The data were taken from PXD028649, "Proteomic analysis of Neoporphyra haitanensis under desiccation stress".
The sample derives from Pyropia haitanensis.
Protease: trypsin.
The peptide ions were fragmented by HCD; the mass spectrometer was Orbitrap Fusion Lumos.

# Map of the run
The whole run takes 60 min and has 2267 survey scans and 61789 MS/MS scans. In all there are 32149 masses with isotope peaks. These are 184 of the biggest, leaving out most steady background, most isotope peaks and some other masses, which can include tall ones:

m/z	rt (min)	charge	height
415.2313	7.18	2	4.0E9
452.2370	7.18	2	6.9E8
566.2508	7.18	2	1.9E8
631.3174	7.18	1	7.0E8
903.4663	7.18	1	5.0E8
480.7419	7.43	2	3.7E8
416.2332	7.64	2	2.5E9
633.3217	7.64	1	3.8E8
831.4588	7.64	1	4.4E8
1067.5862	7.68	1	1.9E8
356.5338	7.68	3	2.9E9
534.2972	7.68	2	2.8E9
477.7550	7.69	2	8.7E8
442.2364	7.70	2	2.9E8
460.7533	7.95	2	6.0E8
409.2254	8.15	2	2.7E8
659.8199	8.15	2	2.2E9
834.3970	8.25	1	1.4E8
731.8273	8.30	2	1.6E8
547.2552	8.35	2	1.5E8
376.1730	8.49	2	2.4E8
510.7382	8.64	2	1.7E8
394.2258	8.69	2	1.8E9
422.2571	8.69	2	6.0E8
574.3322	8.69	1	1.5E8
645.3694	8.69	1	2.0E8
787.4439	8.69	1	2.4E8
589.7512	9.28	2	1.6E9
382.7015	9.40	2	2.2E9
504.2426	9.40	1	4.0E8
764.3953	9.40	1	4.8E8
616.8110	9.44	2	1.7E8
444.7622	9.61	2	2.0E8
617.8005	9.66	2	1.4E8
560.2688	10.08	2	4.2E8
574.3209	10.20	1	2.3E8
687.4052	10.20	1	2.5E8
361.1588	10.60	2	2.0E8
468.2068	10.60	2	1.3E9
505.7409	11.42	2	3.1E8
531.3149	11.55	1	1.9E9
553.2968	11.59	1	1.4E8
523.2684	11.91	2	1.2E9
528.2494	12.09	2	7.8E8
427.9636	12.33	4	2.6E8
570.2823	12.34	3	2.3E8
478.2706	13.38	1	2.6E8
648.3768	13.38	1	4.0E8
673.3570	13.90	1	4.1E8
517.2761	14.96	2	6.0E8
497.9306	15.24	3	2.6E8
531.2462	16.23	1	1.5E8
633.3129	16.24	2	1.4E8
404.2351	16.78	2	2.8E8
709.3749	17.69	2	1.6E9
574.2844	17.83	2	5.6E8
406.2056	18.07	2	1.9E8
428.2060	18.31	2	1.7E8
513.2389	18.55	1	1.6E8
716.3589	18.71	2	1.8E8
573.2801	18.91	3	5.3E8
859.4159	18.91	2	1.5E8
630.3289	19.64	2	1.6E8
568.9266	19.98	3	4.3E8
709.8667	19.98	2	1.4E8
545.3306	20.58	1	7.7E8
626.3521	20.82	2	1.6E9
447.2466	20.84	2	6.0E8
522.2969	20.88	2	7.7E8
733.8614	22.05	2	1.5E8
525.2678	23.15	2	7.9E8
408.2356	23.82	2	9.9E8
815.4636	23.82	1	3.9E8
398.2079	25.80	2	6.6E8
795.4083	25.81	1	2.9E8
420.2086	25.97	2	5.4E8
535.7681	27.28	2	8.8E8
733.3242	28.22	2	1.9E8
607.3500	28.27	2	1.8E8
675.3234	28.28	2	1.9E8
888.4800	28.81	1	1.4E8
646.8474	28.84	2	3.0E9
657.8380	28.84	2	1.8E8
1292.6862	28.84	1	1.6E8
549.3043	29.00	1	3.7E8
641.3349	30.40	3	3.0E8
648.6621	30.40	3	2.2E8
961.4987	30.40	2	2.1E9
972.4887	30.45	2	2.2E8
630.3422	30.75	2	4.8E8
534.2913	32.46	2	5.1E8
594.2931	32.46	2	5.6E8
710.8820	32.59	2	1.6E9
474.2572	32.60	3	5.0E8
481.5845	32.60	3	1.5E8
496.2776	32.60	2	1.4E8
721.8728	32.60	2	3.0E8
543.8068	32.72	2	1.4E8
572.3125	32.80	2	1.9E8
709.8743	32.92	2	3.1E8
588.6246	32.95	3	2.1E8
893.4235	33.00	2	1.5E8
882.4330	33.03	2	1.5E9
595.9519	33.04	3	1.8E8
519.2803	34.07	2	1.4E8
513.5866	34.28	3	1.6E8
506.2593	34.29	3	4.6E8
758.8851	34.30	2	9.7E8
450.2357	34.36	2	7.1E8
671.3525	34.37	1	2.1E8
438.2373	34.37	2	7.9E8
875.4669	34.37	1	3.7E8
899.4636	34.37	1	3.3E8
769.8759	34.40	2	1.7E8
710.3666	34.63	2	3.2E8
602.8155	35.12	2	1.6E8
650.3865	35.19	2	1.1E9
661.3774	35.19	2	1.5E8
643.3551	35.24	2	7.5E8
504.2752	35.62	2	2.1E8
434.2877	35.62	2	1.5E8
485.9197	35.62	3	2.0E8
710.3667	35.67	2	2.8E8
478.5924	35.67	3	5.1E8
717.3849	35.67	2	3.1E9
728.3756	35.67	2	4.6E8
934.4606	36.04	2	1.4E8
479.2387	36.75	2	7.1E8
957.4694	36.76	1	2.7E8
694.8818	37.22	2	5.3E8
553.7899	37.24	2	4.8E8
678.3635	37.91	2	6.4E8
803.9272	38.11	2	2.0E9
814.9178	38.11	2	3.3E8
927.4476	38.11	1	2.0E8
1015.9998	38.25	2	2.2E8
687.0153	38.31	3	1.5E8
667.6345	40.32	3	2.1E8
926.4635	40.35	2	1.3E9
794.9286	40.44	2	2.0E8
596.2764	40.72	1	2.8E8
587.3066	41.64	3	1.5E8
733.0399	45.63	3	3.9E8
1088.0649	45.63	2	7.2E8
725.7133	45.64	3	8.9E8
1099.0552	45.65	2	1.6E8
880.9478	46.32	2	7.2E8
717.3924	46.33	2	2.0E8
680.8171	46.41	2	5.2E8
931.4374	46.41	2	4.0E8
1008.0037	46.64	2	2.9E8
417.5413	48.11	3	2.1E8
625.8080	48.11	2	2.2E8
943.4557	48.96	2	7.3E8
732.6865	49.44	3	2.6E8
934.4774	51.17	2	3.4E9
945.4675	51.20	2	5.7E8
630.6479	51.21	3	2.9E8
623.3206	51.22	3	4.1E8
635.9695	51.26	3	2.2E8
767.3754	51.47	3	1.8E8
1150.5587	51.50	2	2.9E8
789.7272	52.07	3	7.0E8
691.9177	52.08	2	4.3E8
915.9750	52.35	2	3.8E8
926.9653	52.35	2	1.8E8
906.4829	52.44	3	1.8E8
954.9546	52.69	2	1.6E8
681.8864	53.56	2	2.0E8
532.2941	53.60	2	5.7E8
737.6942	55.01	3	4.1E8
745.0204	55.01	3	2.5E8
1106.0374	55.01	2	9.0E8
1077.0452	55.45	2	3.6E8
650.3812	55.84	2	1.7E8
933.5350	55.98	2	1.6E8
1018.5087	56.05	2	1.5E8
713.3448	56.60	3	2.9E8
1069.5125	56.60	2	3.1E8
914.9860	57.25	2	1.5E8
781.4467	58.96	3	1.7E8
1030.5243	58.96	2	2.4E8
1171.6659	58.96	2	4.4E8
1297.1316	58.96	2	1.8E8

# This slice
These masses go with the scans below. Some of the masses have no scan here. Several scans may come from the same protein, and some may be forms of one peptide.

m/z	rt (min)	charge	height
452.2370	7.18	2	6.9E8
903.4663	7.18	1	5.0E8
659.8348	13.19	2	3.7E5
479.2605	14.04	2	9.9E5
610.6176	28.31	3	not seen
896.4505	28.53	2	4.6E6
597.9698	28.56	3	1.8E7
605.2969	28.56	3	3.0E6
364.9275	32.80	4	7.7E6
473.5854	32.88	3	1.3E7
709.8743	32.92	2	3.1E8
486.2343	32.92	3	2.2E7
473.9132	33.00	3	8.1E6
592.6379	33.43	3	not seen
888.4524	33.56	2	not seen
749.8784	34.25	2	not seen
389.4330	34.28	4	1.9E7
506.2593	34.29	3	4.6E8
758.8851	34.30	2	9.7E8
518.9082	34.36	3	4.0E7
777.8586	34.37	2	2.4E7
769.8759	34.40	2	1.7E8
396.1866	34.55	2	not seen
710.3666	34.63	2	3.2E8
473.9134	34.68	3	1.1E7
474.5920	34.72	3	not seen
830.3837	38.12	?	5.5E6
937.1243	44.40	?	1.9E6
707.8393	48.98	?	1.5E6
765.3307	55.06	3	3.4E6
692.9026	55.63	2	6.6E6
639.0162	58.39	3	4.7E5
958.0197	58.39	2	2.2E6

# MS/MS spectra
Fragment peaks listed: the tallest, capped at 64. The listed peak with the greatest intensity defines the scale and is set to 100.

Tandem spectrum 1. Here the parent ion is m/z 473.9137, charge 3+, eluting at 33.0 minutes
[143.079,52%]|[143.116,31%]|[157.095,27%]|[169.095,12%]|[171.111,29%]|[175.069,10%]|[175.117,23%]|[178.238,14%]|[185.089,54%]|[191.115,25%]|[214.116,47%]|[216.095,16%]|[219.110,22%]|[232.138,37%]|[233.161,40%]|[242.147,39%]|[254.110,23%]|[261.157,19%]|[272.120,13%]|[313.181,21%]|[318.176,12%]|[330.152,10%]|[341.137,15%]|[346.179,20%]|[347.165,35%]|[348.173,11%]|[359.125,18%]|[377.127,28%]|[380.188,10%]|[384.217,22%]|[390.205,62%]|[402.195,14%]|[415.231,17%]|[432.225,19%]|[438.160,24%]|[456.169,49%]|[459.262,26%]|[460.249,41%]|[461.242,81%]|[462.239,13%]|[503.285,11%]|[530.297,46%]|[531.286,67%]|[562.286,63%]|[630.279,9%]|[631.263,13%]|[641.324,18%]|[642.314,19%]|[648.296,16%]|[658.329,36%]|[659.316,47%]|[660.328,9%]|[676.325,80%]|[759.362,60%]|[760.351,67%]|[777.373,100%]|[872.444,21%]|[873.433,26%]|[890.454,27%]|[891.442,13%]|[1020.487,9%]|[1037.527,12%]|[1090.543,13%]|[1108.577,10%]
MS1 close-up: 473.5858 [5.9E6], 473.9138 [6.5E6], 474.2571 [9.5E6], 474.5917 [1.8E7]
First choice: FLSNGELQAIN(deam)GR (0.98)
Source protein: C-phycocyanin alpha chain (cpcA, Q1XDA9, Pyropia yezoensis)
Annotated peaks:
  175.12 y1
  232.14 y2
  233.16 a2
  261.16 b2
  347.17 y3
  460.25 y4
  462.24 b4
  531.29 y5
  630.28 b6-H2O
  631.26 b6-NH3
  642.31 y6-NH3
  648.30 b6

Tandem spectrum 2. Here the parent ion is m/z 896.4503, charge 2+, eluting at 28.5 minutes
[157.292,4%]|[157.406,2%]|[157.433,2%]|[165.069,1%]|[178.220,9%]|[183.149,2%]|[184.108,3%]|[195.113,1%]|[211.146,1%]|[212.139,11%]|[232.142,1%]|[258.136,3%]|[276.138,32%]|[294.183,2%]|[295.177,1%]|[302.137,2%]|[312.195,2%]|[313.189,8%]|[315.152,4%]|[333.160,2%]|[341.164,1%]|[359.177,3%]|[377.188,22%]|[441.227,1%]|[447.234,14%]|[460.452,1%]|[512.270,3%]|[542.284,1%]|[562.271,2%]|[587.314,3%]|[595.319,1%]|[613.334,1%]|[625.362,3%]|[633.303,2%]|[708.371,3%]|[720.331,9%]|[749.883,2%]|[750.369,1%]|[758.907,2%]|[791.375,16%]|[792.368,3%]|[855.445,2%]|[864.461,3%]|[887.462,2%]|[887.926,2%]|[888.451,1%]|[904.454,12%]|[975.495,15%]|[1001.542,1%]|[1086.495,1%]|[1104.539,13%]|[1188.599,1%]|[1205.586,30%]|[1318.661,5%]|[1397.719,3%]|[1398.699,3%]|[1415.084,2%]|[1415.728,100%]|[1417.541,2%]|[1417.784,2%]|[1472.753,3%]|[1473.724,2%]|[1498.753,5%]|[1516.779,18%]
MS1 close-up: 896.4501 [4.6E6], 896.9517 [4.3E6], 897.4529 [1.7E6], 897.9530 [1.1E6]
First choice: M(ox)KTPITEAIASADSQGR (0.99)
Source protein: C-phycocyanin alpha chain (cpcA, Q1XDA9, Pyropia yezoensis)
Annotated peaks:
  183.15 int PI-CO
  211.15 int PI
  212.14 b2-CH4SO
  232.14 y2
  276.14 b2
  294.18 int TPI-H2O
  302.14 int TEA
  312.20 int TPI
  313.19 b3-CH4SO
  359.18 b3-H2O
  377.19 b3
  447.23 y4
  562.27 y5
  625.36 int PITEAI
  633.30 y6
  708.37 y14++
  720.33 y7
  749.88 y15-H2O++
  750.37 y15-NH3++
  791.38 y8
  864.46 parent-CH4SO++
  887.46 parent-H2O++
  888.45 b8
  904.45 y9
  975.50 y10
  1001.54 b9
  1104.54 y11
  1205.59 y12
  1318.66 y13
  1397.72 y14-H2O
  1398.70 y14-NH3
  1415.73 y14
  1498.75 y15-H2O
  1516.78 y15

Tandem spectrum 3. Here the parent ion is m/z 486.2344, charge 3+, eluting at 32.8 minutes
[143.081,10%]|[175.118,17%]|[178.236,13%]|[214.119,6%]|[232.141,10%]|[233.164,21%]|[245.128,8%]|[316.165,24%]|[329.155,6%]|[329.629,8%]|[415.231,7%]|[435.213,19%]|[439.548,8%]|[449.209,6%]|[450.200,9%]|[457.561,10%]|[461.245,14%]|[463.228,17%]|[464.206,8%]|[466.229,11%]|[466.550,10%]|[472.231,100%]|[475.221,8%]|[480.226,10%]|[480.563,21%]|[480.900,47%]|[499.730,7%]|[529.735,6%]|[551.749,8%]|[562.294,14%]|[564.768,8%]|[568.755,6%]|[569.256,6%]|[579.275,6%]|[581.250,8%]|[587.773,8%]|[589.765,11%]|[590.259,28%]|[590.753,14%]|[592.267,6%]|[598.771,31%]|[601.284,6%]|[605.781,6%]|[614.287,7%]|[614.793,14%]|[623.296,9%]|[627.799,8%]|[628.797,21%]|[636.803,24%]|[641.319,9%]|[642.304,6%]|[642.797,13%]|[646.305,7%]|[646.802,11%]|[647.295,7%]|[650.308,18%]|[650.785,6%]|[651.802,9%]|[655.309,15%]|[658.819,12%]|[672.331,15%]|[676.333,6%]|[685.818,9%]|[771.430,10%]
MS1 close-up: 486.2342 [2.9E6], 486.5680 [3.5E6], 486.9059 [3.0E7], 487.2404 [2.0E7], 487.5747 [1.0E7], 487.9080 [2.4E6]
First choice: FLSNGELQAINGR, carrying a calcium ion in place of two protons (+37.947 Da) at an undetermined site (0.25)
Source protein: C-phycocyanin alpha chain (cpcA, Q1XDA9, Pyropia yezoensis), if the peptide is right
Annotated peaks:
  175.12 y1
  232.14 y2
  233.16 a2
  329.16 y3-NH3
  480.23 parent-H2O+++
  480.56 parent-NH3+++
  589.77 y11-H2O++
  590.26 y11-NH3++
  598.77 y11++
  646.31 y12-H2O++
  646.80 y12-NH3++
  655.31 y12++

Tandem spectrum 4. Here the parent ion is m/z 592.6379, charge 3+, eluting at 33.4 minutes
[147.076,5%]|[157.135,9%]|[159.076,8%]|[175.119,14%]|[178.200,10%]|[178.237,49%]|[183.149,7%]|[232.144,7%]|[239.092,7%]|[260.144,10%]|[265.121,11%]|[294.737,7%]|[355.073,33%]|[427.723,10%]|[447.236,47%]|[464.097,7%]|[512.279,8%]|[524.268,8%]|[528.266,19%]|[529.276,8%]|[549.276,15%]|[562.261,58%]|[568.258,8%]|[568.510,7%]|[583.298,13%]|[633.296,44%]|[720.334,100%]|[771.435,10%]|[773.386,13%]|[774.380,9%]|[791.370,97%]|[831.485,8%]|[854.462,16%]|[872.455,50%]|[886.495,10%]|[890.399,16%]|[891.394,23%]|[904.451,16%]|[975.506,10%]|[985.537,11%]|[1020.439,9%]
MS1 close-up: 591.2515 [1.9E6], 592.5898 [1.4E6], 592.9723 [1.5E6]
Compared with scan 2, this peptide measures about 15.99 Da lighter. Shared peaks include that scan's y2, y4, y5, y6, y7, y8, y9 and y10. Shifted by that mass: that scan's b2 to 260.14, b8 to 872.46, b9 to 985.54.
First choice: MKTPITEAIASADSQGR (0.99)
Source protein: C-phycocyanin alpha chain (cpcA, Q1XDA9, Pyropia yezoensis)
Annotated peaks:
  159.08 int AS
  175.12 y1
  232.14 y2
  260.14 b2
  427.72 b8-H2O++
  447.24 y4
  562.26 y5
  633.30 y6
  720.33 y7
  791.37 y8
  854.46 b8-H2O
  872.46 b8
  904.45 y9
  975.51 y10
  985.54 b9

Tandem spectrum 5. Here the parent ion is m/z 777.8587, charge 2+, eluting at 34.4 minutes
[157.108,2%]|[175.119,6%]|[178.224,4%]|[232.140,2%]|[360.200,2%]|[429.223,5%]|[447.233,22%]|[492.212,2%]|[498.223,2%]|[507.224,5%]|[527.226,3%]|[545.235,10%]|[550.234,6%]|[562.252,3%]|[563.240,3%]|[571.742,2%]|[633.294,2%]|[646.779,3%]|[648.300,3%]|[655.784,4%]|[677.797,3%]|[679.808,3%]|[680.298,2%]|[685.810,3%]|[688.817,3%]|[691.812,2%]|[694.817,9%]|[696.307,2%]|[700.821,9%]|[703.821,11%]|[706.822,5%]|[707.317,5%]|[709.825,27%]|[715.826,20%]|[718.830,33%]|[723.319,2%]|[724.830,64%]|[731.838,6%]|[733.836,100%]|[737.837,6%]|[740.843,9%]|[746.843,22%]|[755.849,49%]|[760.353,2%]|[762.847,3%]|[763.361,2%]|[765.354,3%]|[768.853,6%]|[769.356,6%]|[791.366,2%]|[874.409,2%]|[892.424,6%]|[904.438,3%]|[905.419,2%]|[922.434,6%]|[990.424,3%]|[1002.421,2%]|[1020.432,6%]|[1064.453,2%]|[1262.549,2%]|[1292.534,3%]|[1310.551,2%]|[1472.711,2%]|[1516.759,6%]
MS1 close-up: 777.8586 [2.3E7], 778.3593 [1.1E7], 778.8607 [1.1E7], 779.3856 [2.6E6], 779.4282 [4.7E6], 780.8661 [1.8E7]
Relative to scan 4, the neutral mass is about 221.19 Da lighter. Shared peaks include scan 4's y1, y2, y4, y5, y6, y8 and y9.
First choice: TPITEAIASADSQGR with a calcium ion in place of two protons (+37.947 Da); the site is not settled (0.90)
Source protein: C-phycocyanin alpha chain (cpcA, Q1XDA9, Pyropia yezoensis)
Annotated peaks:
  157.11 y1-H2O
  175.12 y1
  232.14 y2
  360.20 y3
  429.22 y4-H2O
  447.23 y4
  545.24 y5-NH3
  562.25 y5
  571.74 y11++
  633.29 y6
  718.83 y14-NH3++
  768.85 parent-H2O++
  769.36 parent-NH3++
  791.37 y8
  904.44 y9
  922.43 b9

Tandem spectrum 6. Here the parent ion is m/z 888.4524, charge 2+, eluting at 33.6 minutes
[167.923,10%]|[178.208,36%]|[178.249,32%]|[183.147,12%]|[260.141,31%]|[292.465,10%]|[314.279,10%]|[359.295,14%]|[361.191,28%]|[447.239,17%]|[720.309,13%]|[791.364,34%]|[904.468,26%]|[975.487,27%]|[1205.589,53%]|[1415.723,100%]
The same neutral mass as scan 4, in a different charge state and at about the same time. The peaks in common include that scan's b2, y4, y8 and y10.
First choice: MKTPITEAIASADSQGR (0.90)
Source protein: C-phycocyanin alpha chain (cpcA, Q1XDA9, Pyropia yezoensis)
Annotated peaks:
  260.14 b2
  361.19 b3
  447.24 y4
  791.36 y8
  975.49 y10
  1205.59 y12
  1415.72 y14

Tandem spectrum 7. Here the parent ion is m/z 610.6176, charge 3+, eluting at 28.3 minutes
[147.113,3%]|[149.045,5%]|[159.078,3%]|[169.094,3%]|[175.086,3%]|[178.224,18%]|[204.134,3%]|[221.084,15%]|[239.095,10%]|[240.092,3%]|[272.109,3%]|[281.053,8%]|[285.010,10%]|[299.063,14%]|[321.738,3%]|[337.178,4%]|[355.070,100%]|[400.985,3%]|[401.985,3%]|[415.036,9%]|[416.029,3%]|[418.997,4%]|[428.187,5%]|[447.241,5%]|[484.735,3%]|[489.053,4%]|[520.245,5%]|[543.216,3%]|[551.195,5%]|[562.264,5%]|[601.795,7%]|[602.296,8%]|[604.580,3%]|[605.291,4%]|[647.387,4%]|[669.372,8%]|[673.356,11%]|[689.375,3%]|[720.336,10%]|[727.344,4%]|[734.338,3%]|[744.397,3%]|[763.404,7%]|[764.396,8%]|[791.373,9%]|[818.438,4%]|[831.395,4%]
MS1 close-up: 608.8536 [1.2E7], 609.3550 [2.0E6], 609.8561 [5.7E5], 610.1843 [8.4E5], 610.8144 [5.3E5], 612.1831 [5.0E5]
First choice: M(ox)KTPITEAIASADSQGR + a calcium ion in place of two protons (+37.947 Da) (site open) (0.40)
Source protein: C-phycocyanin alpha chain (cpcA, Q1XDA9, Pyropia yezoensis), if the peptide is right
Annotated peaks:
  428.19 b7++
  447.24 y4
  520.25 b9++
  562.26 y5
  720.34 y7
  727.34 y14++
  791.37 y8

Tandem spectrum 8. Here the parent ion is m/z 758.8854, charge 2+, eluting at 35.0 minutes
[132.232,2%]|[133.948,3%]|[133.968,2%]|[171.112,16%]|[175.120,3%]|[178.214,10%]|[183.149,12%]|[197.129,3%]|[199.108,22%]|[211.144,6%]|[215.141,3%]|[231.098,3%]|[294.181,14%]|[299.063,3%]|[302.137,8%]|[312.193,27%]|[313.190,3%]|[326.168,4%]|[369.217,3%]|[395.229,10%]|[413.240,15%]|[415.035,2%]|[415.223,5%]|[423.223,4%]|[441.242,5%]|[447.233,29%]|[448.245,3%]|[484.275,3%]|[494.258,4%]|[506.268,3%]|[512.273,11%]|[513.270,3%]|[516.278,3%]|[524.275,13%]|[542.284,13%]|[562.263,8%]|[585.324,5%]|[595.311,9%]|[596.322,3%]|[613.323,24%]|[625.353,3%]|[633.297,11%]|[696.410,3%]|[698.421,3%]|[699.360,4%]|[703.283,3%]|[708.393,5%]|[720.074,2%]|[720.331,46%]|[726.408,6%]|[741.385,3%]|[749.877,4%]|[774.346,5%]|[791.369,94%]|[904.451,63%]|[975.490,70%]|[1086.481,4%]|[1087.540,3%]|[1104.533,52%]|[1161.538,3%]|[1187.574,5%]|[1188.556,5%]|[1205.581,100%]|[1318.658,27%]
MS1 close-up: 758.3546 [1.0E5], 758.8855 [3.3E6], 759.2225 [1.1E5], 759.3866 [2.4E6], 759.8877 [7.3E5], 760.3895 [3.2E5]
Relative to scan 5, this peptide measures about 37.95 Da lighter. Shared peaks include scan 5's y1, y4, y5, y6, y8 and y9.
First choice: TPITEAIASADSQGR (0.99)
Source protein: C-phycocyanin alpha chain (cpcA, Q1XDA9, Pyropia yezoensis)
Annotated peaks:
  171.11 a2
  175.12 y1
  183.15 int PI-CO
  197.13 int IT-H2O
  199.11 b2
  211.14 int PI
  215.14 int IT
  231.10 int TE
  294.18 b3-H2O
  302.14 int TEA
  312.19 b3
  395.23 b4-H2O
  413.24 b4
  415.22 int ITEA
  447.23 y4
  512.27 int PITEA
  524.28 b5-H2O
  542.28 b5
  562.26 y5
  585.32 a6
  595.31 b6-H2O
  613.32 b6
  633.30 y6
  699.36 y14-H2O++
  708.39 b7-H2O
  720.33 y7
  726.41 b7
  749.88 parent-H2O++
  774.35 y8-NH3
  791.37 y8
  904.45 y9
  975.49 y10
  1104.53 y11
  1187.57 y12-H2O
  1188.56 y12-NH3
  1205.58 y12
  1318.66 y13

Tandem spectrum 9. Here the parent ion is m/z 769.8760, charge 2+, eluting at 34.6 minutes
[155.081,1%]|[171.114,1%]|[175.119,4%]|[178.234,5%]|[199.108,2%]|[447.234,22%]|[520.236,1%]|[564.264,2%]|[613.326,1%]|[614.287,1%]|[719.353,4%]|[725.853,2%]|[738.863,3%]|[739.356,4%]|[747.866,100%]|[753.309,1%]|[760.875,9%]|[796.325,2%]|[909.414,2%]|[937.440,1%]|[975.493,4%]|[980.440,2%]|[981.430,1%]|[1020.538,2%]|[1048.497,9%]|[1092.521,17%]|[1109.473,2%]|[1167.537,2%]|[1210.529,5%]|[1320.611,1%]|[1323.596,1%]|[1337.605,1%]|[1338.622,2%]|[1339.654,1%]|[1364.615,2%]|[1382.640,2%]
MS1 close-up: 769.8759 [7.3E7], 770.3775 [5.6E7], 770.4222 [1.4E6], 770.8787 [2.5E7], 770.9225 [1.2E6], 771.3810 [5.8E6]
First choice: TPITEAIASADSQGR with a sodium ion in place of a proton (+21.982 Da); the site is not settled (0.40)
Source protein: C-phycocyanin alpha chain (cpcA, Q1XDA9, Pyropia yezoensis), if the peptide is right
Annotated peaks:
  171.11 a2
  175.12 y1
  199.11 b2
  447.23 y4
  564.26 b5
  614.29 y12++
  719.35 y14++
  760.88 parent-H2O++
  975.49 y10
  1092.52 b11
  1210.53 y12-NH3

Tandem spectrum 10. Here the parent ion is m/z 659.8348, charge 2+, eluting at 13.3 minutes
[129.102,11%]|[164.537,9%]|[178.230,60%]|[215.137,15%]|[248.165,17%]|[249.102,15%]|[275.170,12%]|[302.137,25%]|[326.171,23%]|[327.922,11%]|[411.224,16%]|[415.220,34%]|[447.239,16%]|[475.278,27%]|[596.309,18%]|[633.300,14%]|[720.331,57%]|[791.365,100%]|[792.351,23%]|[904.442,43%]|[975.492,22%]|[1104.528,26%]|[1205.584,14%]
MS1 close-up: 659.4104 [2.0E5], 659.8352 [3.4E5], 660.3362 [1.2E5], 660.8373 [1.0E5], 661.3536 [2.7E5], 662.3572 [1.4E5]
Relative to scan 8, this peptide measures about 198.10 Da lighter. Recurring here: scan 8's y4, y6, y7, y8, y9, y10, y11 and y12. Moved by the same mass: that scan's b4 to 215.14 (b2 here), b6 to 415.22 (b4 here).
First choice: ITEAIASADSQGR (0.99)
Source protein: C-phycocyanin alpha chain (cpcA, Q1XDA9, Pyropia yezoensis)
Annotated peaks:
  215.14 b2
  302.14 int TEA
  326.17 b3-H2O
  415.22 b4
  447.24 y4
  633.30 y6
  720.33 y7
  791.37 y8
  904.44 y9
  975.49 y10
  1104.53 y11
  1205.58 y12

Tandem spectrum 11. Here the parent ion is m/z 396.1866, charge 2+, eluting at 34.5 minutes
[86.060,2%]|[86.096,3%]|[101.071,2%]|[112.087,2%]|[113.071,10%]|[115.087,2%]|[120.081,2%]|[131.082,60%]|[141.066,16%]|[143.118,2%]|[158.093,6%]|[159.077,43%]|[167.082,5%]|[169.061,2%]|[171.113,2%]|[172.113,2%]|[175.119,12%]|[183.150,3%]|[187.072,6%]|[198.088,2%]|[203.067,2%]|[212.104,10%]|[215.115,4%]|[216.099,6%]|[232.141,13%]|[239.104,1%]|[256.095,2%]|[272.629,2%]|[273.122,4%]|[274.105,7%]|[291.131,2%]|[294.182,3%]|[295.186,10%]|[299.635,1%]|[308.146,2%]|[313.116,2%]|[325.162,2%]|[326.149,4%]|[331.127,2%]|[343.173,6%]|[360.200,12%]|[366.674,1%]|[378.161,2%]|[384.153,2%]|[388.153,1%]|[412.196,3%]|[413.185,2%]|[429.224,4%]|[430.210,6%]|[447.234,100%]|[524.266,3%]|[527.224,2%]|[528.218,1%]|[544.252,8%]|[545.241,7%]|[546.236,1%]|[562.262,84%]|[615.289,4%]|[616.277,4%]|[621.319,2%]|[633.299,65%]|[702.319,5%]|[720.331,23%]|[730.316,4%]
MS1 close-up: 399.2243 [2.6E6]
Relative to scan 10, the neutral mass is about 527.30 Da lighter. Recurring here: scan 10's y4, y6 and y7.
First choice: ASADSQGR (0.99)
Source protein: C-phycocyanin alpha chain (cpcA, Q1XDA9, Pyropia yezoensis)
Annotated peaks:
  101.07 Imm-Q
  112.09 Imm-R-NH3
  131.08 a2
  141.07 b2-H2O
  158.09 y1-NH3
  159.08 b2
  175.12 y1
  187.07 int AD
  198.09 int SQ-H2O
  203.07 int DS
  212.10 b3-H2O
  215.12 y2-NH3
  216.10 int SQ
  232.14 y2
  256.10 int SAD-H2O
  272.63 y5-H2O++
  273.12 y5-NH3++
  274.11 int SAD
  308.15 y6-H2O++
  313.12 int DSQ-H2O
  331.13 int DSQ
  343.17 y3-NH3
  360.20 y3
  429.22 y4-H2O
  430.21 y4-NH3
  447.23 y4
  544.25 y5-H2O
  562.26 y5
  615.29 y6-H2O
  616.28 y6-NH3
  633.30 y6
  702.32 y7-H2O
  720.33 y7

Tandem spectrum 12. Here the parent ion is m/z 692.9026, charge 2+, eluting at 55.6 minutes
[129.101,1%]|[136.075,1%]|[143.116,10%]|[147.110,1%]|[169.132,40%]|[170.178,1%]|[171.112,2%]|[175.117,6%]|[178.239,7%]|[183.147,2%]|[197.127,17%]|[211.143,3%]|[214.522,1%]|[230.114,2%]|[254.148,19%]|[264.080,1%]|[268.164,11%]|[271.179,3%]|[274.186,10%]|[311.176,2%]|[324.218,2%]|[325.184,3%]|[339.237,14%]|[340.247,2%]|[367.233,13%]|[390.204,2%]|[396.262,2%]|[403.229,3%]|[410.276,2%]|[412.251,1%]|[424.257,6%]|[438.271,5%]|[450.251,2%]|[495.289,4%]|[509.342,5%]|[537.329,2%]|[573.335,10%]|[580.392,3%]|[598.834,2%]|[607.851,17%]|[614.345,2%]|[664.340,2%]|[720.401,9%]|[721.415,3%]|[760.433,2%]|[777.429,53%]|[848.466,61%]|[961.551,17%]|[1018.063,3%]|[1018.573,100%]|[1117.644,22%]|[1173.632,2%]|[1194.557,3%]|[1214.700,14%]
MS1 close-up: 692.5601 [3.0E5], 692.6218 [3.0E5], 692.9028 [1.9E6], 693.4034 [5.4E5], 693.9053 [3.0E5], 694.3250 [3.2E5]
First choice: GLPVGLAGFGIEVR (0.99)
Source protein: Uncharacterized protein (I4F81_008438, A0ACC3C7G6, Pyropia yezoensis)
Annotated peaks:
  143.12 a2
  169.13 int PV-CO
  171.11 b2
  175.12 y1
  197.13 int PV
  211.14 int LP
  254.15 int PVG
  268.16 b3
  274.19 y2
  339.24 a4
  367.23 b4
  396.26 a5
  403.23 y3
  424.26 b5
  438.27 int PVGLA
  495.29 int PVGLAG
  509.34 a6
  537.33 b6
  573.34 y5
  598.83 y12-H2O++
  607.85 y12++
  720.40 y6
  777.43 y7
  848.47 y8
  961.55 y9
  1018.57 y10
  1117.64 y11
  1214.70 y12

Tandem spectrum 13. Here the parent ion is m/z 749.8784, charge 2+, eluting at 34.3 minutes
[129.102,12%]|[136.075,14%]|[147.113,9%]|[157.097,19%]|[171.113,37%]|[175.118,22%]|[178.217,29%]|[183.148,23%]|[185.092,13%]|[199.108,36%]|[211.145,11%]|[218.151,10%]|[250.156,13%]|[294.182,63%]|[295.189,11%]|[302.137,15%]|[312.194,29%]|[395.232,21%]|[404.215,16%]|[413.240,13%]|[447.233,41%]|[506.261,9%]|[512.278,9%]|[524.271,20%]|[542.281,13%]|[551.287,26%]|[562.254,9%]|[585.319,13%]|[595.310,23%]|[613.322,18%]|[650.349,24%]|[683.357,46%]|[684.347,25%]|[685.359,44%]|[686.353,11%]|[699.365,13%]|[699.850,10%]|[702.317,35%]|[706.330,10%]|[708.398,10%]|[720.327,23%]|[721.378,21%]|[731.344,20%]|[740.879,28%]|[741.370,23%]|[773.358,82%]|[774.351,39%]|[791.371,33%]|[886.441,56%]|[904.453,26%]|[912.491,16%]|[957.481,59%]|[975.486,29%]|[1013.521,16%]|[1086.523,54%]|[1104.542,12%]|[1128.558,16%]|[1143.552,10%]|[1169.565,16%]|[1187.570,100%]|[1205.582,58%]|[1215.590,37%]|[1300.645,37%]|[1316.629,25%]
Relative to scan 8, this peptide measures about 18.01 Da lighter. Recurring here: that scan's b2, b3, b4, b5, b6, y1, y4 and y5. Moved by the same mass: scan 8's y7 to 702.32, y8 to 773.36, y9 to 886.44, y10 to 957.48, y11 to 1086.52.
First choice: TPITEAIAS(-h2o)ADSQGR (0.70); TPITEAIASAD(-h2o)SQGR (0.20)
The peaks do not settle the modification site.
Source protein: C-phycocyanin alpha chain (cpcA, Q1XDA9, Pyropia yezoensis)
Annotated peaks (first sequence):
  171.11 a2
  175.12 y1
  183.15 int PI-CO
  199.11 b2
  211.15 int PI
  294.18 b3-H2O
  302.14 int TEA
  312.19 b3
  395.23 b4-H2O
  413.24 b4
  447.23 y4
  524.27 b5-H2O
  542.28 b5
  562.25 y5
  595.31 b6-H2O
  613.32 b6
  699.37 y14++
  702.32 y7
  708.40 b7-H2O
  740.88 parent-H2O++
  741.37 parent-NH3++
  773.36 y8
  886.44 y9
  957.48 y10
  1086.52 y11
  1169.57 y12-H2O
  1187.57 y12
  1300.65 y13

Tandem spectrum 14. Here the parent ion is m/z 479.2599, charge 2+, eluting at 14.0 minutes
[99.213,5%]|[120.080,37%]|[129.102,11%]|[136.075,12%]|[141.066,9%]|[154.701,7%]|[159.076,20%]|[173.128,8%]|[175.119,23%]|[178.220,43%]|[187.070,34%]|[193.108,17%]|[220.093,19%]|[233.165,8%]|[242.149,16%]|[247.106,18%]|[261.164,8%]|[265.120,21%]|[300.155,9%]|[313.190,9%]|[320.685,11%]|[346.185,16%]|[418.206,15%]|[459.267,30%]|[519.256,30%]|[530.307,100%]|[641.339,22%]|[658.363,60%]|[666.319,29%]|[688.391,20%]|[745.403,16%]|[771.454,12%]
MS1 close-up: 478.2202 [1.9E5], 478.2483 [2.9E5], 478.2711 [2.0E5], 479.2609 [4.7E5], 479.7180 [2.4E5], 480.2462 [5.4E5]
First choice: GELQAINGR (0.99)
Source protein: C-phycocyanin alpha chain (cpcA, Q1XDA9, Pyropia yezoensis)
Annotated peaks:
  159.08 a2
  175.12 y1
  187.07 b2
  242.15 int LQ
  300.16 b3
  346.19 y3
  459.27 y4
  530.31 y5
  641.34 y6-NH3
  658.36 y6
  771.45 y7

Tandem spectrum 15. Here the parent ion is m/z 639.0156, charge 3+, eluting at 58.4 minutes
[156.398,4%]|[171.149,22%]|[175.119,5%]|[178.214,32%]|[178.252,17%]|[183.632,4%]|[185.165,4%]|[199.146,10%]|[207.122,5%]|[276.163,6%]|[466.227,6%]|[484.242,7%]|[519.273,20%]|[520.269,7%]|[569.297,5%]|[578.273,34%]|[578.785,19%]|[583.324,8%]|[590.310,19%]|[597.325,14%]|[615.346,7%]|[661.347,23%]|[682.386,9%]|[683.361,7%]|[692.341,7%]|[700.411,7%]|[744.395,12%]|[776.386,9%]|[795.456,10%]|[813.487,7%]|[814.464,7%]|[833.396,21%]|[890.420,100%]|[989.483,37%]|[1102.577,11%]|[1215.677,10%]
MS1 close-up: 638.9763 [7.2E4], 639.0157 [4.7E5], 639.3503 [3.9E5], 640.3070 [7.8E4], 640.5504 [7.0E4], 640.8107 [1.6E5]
First choice: VVSVDSILLVGGADAGWTR (0.98)
Source protein: Uncharacterized protein (I4F81_008438, A0ACC3C7G6, Pyropia yezoensis)
Annotated peaks:
  171.15 a2
  175.12 y1
  199.15 b2
  519.27 y4
  569.30 b6-H2O
  590.31 y5
  682.39 b7-H2O
  776.39 y7
  795.46 b8-H2O
  813.49 b8
  833.40 y8
  890.42 y9
  989.48 y10
  1102.58 y11
  1215.68 y12

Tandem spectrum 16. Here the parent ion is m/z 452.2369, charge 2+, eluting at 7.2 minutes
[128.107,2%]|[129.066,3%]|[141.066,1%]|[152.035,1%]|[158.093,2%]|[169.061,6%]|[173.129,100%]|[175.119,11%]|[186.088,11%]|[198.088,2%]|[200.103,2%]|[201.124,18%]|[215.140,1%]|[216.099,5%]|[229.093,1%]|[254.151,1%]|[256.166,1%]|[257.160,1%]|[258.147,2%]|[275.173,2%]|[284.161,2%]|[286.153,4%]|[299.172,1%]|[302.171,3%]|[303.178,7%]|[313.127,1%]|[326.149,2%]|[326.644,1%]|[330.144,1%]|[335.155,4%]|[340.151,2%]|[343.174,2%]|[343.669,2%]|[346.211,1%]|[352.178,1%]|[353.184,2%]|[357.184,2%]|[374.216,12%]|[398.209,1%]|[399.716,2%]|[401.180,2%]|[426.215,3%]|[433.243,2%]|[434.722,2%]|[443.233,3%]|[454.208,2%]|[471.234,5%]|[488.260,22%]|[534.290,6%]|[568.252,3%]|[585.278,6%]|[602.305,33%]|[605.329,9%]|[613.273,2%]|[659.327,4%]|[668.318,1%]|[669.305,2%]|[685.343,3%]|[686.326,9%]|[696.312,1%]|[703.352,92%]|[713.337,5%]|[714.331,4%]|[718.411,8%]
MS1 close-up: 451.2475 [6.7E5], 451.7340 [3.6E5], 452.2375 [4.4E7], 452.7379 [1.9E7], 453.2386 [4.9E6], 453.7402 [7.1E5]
First choice: SLTNNAQR (0.99)
Source protein: C-phycocyanin alpha chain (cpcA, Q1XDA9, Pyropia yezoensis)
Annotated peaks:
  158.09 y1-NH3
  173.13 a2
  175.12 y1
  186.09 int NA
  198.09 int TN-H2O
  200.10 int AQ
  201.12 b2
  215.14 int LT
  216.10 int TN
  229.09 int NN
  284.16 b3-H2O
  286.15 y2-NH3
  302.17 b3
  303.18 y2
  330.14 int TNN
  343.17 y6-H2O++
  343.67 y6-NH3++
  352.18 y6++
  374.22 y3
  398.21 b4-H2O
  399.72 y7-H2O++
  401.18 int TNNA
  443.23 parent-H2O++
  471.23 y4-NH3
  488.26 y4
  585.28 y5-NH3
  602.31 y5
  685.34 y6-H2O
  686.33 y6-NH3
  703.35 y6

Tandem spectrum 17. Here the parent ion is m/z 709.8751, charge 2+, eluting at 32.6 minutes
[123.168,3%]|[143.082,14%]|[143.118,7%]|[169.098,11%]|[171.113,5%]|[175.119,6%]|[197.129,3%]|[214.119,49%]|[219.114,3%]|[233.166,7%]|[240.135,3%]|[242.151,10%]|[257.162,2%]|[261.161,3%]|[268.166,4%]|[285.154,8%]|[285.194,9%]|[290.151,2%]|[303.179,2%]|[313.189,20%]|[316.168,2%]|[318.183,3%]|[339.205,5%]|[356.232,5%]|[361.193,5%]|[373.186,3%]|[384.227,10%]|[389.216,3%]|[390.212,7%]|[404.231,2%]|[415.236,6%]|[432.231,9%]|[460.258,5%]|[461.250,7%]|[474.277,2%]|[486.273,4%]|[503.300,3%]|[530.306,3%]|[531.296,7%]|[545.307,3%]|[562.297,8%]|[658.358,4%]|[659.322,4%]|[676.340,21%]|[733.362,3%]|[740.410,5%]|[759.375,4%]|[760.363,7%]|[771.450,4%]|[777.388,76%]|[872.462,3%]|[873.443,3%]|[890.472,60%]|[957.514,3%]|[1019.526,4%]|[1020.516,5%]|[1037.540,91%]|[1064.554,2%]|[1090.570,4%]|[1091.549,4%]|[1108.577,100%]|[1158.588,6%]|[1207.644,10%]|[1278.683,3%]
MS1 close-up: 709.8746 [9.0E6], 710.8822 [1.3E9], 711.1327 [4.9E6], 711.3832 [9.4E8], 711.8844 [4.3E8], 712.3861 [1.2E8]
Relative to scan 1, the neutral mass is about 0.98 Da lighter. Shared peaks include that scan's b2 and y1. Shifted by that mass: scan 1's y5 to 530.31.
First choice: FLSNGELQAINGR (0.90)
Source protein: C-phycocyanin alpha chain (cpcA, Q1XDA9, Pyropia yezoensis)
Annotated peaks:
  175.12 y1
  233.17 a2
  261.16 b2
  530.31 y5
  771.45 y7
  957.51 y9
  1158.59 y11

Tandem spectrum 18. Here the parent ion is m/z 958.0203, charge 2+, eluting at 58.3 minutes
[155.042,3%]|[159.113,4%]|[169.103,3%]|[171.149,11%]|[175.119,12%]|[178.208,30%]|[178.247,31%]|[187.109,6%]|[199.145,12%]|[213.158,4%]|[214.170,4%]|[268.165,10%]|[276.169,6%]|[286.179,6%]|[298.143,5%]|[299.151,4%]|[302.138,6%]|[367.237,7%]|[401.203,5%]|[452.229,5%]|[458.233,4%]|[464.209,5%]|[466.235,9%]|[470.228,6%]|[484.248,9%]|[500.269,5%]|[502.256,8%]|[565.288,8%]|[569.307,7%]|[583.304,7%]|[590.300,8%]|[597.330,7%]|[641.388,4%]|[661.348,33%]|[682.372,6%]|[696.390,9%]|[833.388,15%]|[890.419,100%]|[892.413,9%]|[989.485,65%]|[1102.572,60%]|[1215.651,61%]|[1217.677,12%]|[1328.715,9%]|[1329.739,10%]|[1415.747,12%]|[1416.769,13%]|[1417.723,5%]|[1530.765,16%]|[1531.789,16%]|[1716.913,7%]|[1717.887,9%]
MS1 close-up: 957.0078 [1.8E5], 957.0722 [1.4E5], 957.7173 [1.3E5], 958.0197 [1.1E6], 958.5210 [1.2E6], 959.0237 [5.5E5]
Same neutral mass as scan 15, in a different charge state and at about the same time. Shared peaks include that scan's b2, y1, y5, y8, y9, y10, y11 and y12.
First choice: VVSVDSILLVGGADAGWTR (0.99)
Source protein: Uncharacterized protein (I4F81_008438, A0ACC3C7G6, Pyropia yezoensis)
Annotated peaks:
  159.11 int VS-CO
  171.15 a2
  175.12 y1
  187.11 int VS
  199.15 b2
  268.17 b3-H2O
  276.17 y2
  286.18 b3
  302.14 int SVD
  367.24 b4-H2O
  401.20 int VSVD
  500.27 b5
  590.30 y5
  682.37 b7-H2O
  833.39 y8
  890.42 y9
  989.49 y10
  1102.57 y11
  1215.65 y12
  1328.72 y13
  1415.75 y14
  1530.77 y15
  1716.91 y17

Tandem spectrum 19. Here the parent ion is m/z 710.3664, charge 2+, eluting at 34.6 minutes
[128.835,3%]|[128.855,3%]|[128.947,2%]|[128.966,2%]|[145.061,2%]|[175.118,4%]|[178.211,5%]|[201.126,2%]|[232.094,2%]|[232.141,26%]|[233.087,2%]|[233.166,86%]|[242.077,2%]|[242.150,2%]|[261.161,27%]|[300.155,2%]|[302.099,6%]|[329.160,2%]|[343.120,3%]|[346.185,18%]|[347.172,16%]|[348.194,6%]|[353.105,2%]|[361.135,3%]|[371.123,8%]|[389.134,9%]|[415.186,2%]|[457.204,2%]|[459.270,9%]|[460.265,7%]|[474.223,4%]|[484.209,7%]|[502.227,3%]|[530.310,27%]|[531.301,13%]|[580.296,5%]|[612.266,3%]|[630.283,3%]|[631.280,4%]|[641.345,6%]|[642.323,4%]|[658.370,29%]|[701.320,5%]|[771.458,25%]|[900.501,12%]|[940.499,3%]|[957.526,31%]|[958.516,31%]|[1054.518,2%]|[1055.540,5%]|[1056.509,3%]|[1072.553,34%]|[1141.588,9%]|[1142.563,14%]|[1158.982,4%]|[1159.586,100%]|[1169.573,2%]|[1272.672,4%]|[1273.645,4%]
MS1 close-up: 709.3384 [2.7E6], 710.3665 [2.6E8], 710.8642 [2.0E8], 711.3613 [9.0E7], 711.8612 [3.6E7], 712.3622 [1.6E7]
Same neutral mass as scan 1, in a different charge state, but 2 min later. A modification may sit on another residue here, which would move the fragments between the two sites. Shared peaks include scan 1's b2, y1 and y2.
First choice: FLSN(deam)GELQAINGR (0.95)
Source protein: C-phycocyanin alpha chain (cpcA, Q1XDA9, Pyropia yezoensis)
Annotated peaks:
  175.12 y1
  201.13 int LS
  232.14 y2
  233.17 a2
  242.15 int LQ
  261.16 b2
  302.10 int N(deam)GE
  329.16 y3-NH3
  346.19 y3
  348.19 b3
  389.13 int SN(deam)GE
  415.19 int N(deam)GEL
  459.27 y4
  502.23 b5-H2O
  530.31 y5
  580.30 y11++
  631.28 b6-H2O
  641.35 y6-NH3
  658.37 y6
  771.46 y7
  900.50 y8
  940.50 y9-NH3
  957.53 y9
  1054.52 y10-H2O
  1055.54 y10-NH3
  1072.55 y10
  1141.59 y11-H2O
  1142.56 y11-NH3
  1159.59 y11
  1272.67 y12

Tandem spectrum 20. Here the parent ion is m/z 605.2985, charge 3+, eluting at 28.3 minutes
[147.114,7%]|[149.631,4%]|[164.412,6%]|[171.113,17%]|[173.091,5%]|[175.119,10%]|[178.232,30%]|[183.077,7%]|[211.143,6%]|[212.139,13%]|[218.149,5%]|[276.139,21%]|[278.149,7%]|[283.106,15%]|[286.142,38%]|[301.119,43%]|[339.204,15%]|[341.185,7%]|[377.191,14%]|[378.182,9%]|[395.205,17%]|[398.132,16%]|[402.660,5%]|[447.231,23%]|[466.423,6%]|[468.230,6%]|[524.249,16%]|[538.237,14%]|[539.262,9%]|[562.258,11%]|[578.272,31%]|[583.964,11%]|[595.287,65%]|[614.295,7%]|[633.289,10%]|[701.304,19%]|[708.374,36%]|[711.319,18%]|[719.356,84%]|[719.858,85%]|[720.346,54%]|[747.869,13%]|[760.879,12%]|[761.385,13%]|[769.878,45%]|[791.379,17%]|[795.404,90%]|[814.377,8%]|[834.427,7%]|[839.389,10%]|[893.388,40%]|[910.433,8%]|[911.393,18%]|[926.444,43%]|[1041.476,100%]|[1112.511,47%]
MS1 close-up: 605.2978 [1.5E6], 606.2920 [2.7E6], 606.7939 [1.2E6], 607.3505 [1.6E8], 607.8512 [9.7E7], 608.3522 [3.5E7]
Relative to scan 2, this peptide measures about 21.99 Da heavier. Shared peaks include scan 2's b2, b3, y4, y5, y6 and y8. Moved by the same mass, divided by the ion's charge: scan 2's b8 to 910.43, y14++ to 719.36.
First choice: M(ox)KTPITEAIASADSQGR with a sodium ion in place of a proton (+21.982 Da); the site is not settled (0.90)
Source protein: C-phycocyanin alpha chain (cpcA, Q1XDA9, Pyropia yezoensis)
Annotated peaks:
  175.12 y1
  212.14 b2-CH4SO
  276.14 b2
  377.19 b3
  447.23 y4
  539.26 b10-NH3++
  562.26 y5
  583.96 parent-CH4SO+++
  614.30 y12++
  633.29 y6
  719.36 y14++
  719.86 y14++ M+1
  760.88 y15-H2O++
  761.39 y15-H2O++ M+1
  769.88 y15++
  791.38 y8
  839.39 b7
  893.39 b8-NH3
  910.43 b8

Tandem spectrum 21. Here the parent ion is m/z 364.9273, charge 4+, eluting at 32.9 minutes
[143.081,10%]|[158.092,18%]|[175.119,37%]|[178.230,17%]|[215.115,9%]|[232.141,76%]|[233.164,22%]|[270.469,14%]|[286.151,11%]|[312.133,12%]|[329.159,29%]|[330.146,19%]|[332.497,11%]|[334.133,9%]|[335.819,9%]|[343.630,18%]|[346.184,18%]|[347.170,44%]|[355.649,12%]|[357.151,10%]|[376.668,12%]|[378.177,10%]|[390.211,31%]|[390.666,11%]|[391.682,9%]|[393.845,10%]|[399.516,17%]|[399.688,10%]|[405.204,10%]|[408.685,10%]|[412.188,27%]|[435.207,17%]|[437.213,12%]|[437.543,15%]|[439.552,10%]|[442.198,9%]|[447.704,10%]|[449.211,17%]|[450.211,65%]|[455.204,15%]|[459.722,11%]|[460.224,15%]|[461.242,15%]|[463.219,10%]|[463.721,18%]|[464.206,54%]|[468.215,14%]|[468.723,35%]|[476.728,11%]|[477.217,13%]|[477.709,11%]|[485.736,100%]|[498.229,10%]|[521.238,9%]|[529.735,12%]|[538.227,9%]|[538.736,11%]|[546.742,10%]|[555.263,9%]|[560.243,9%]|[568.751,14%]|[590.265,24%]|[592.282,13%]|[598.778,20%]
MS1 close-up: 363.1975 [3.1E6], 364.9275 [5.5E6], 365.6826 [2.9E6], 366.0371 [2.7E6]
Against scan 19, this peptide measures about 36.96 Da heavier. Recurring here: that scan's y1, y2 and y3. Shifted by that mass, divided by the ion's charge: scan 19's y11++ to 598.78.
First choice: FLSNGELQAINGR plus a calcium ion in place of two protons (+37.947 Da), site not determined (0.90)
Source protein: C-phycocyanin alpha chain (cpcA, Q1XDA9, Pyropia yezoensis)
Annotated peaks:
  158.09 y1-NH3
  175.12 y1
  215.12 y2-NH3
  232.14 y2
  233.16 a2
  329.16 y3-NH3
  346.18 y3
  498.23 y9++
  546.74 y10-NH3++
  555.26 y10++
  590.27 y11-NH3++
  598.78 y11++

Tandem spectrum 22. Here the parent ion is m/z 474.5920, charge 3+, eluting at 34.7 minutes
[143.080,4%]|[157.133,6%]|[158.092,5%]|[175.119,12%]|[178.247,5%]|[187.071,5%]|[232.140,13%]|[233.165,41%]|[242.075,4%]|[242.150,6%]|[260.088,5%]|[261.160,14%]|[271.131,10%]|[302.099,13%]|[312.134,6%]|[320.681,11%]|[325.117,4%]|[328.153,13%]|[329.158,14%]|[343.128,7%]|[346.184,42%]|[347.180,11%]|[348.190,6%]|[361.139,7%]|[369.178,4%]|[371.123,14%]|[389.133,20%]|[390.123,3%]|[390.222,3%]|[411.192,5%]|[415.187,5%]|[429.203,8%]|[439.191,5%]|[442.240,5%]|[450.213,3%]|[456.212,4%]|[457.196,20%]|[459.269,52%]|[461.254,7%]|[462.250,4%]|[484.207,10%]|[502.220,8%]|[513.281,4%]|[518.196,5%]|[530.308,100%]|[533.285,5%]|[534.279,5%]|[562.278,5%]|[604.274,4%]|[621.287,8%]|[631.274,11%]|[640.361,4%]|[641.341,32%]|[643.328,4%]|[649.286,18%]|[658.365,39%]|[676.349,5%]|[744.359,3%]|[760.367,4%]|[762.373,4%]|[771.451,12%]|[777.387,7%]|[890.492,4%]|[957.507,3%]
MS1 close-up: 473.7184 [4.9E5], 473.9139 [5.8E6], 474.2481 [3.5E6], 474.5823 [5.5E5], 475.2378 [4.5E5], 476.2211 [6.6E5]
First choice: FLSN(deam)GELQAINGR at M+2 (0.80); FLSNGELQAINGR at M+3 (0.05)
Either deamidation, or the instrument picked a heavier isotope.
Source protein: C-phycocyanin alpha chain (cpcA, Q1XDA9, Pyropia yezoensis)
Annotated peaks (first sequence):
  158.09 y1-NH3
  175.12 y1
  187.07 int GE
  232.14 y2
  233.17 a2
  242.15 int LQ
  260.09 int SN(deam)G
  261.16 b2
  302.10 int N(deam)GE
  329.16 y3-NH3
  346.18 y3
  348.19 b3
  389.13 int SN(deam)GE
  415.19 int N(deam)GEL
  442.24 y4-NH3
  459.27 y4
  513.28 y5-NH3
  530.31 y5
  621.29 a6
  631.27 b6-H2O
  641.34 y6-NH3
  649.29 b6
  658.37 y6
  744.36 b7-H2O
  762.37 b7
  771.45 y7
  957.51 y9

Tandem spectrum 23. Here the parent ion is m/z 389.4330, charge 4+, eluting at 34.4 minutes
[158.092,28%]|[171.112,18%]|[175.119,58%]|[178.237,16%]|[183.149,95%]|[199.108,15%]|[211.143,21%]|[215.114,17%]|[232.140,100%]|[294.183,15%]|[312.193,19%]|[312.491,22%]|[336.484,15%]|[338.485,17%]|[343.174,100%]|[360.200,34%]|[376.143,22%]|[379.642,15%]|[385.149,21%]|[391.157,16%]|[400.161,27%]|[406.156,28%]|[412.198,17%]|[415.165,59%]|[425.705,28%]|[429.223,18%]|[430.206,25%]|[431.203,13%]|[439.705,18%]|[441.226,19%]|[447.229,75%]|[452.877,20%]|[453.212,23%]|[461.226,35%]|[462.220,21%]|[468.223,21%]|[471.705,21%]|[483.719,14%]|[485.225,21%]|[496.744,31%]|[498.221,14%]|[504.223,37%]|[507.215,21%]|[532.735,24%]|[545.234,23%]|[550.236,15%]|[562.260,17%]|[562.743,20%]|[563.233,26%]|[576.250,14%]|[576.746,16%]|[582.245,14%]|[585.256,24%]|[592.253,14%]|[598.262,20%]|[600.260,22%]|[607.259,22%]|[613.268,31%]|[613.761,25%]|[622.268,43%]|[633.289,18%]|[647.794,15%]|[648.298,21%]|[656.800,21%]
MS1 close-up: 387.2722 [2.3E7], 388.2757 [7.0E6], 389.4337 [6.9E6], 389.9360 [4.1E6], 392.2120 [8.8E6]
First choice: no peptide assigned

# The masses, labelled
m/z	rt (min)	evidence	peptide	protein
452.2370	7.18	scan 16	SLTNNAQR	cpcA
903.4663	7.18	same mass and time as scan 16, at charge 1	SLTNNAQR	cpcA
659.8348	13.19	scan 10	ITEAIASADSQGR	cpcA
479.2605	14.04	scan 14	GELQAINGR	cpcA
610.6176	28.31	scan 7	M(ox)KTPITEAIASADSQGR with a calcium ion in place of two protons (+37.947 Da); the site is not settled (only a guess)	cpcA, if the peptide is right
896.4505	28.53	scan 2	M(ox)KTPITEAIASADSQGR	cpcA
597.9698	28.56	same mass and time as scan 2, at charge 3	M(ox)KTPITEAIASADSQGR	cpcA
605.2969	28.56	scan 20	M(ox)KTPITEAIASADSQGR, carrying a sodium ion in place of a proton (+21.982 Da) at an undetermined site	cpcA
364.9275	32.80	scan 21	FLSNGELQAINGR, carrying a calcium ion in place of two protons (+37.947 Da) at an undetermined site	cpcA
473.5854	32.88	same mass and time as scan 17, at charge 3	FLSNGELQAINGR	cpcA
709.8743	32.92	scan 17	FLSNGELQAINGR	cpcA
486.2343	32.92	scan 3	FLSNGELQAINGR with a calcium ion in place of two protons (+37.947 Da) (unlocalised) (only a guess)	cpcA, if the peptide is right
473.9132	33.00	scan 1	FLSNGELQAIN(deam)GR	cpcA
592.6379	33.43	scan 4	MKTPITEAIASADSQGR	cpcA
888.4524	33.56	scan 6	MKTPITEAIASADSQGR	cpcA
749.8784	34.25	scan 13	TPITEAIAS(-h2o)ADSQGR (site uncertain)	cpcA
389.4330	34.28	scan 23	not assigned	-
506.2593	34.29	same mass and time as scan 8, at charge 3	TPITEAIASADSQGR	cpcA
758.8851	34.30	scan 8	TPITEAIASADSQGR	cpcA
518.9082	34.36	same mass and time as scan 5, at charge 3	TPITEAIASADSQGR with a calcium ion in place of two protons (+37.947 Da); the site is not settled	cpcA
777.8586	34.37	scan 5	TPITEAIASADSQGR, carrying a calcium ion in place of two protons (+37.947 Da) at an undetermined site	cpcA
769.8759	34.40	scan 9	TPITEAIASADSQGR, carrying a sodium ion in place of a proton (+21.982 Da) at an undetermined site (only a guess)	cpcA, if the peptide is right
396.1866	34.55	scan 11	ASADSQGR	cpcA
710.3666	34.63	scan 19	FLSN(deam)GELQAINGR	cpcA
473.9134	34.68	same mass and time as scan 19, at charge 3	FLSN(deam)GELQAINGR	cpcA
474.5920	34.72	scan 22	FLSN(deam)GELQAINGR at M+2 (uncertain)	cpcA
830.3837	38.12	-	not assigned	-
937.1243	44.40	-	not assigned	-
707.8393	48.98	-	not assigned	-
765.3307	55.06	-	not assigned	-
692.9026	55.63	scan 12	GLPVGLAGFGIEVR	Uncharacterized protein (A0ACC3C7G6)
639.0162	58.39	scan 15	VVSVDSILLVGGADAGWTR	Uncharacterized protein (A0ACC3C7G6)
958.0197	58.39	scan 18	VVSVDSILLVGGADAGWTR	Uncharacterized protein (A0ACC3C7G6)

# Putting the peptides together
- Scans 1, 2, 4, 5, 6, 8, 10, 11, 13, 14, 16, 17, 19, 20, 21 and 22: 7 peptides of C-phycocyanin alpha chain (cpcA, Q1XDA9, Pyropia yezoensis). These scans cover residues 1-30 and 43-50 of its 162 residues. Scans 3, 7 and 9 may belong here too.
- Scans 12, 15 and 18: 2 peptides of Uncharacterized protein (I4F81_008438, A0ACC3C7G6, Pyropia yezoensis). These scans cover residues 382-400 and 420-433 of its 442 residues.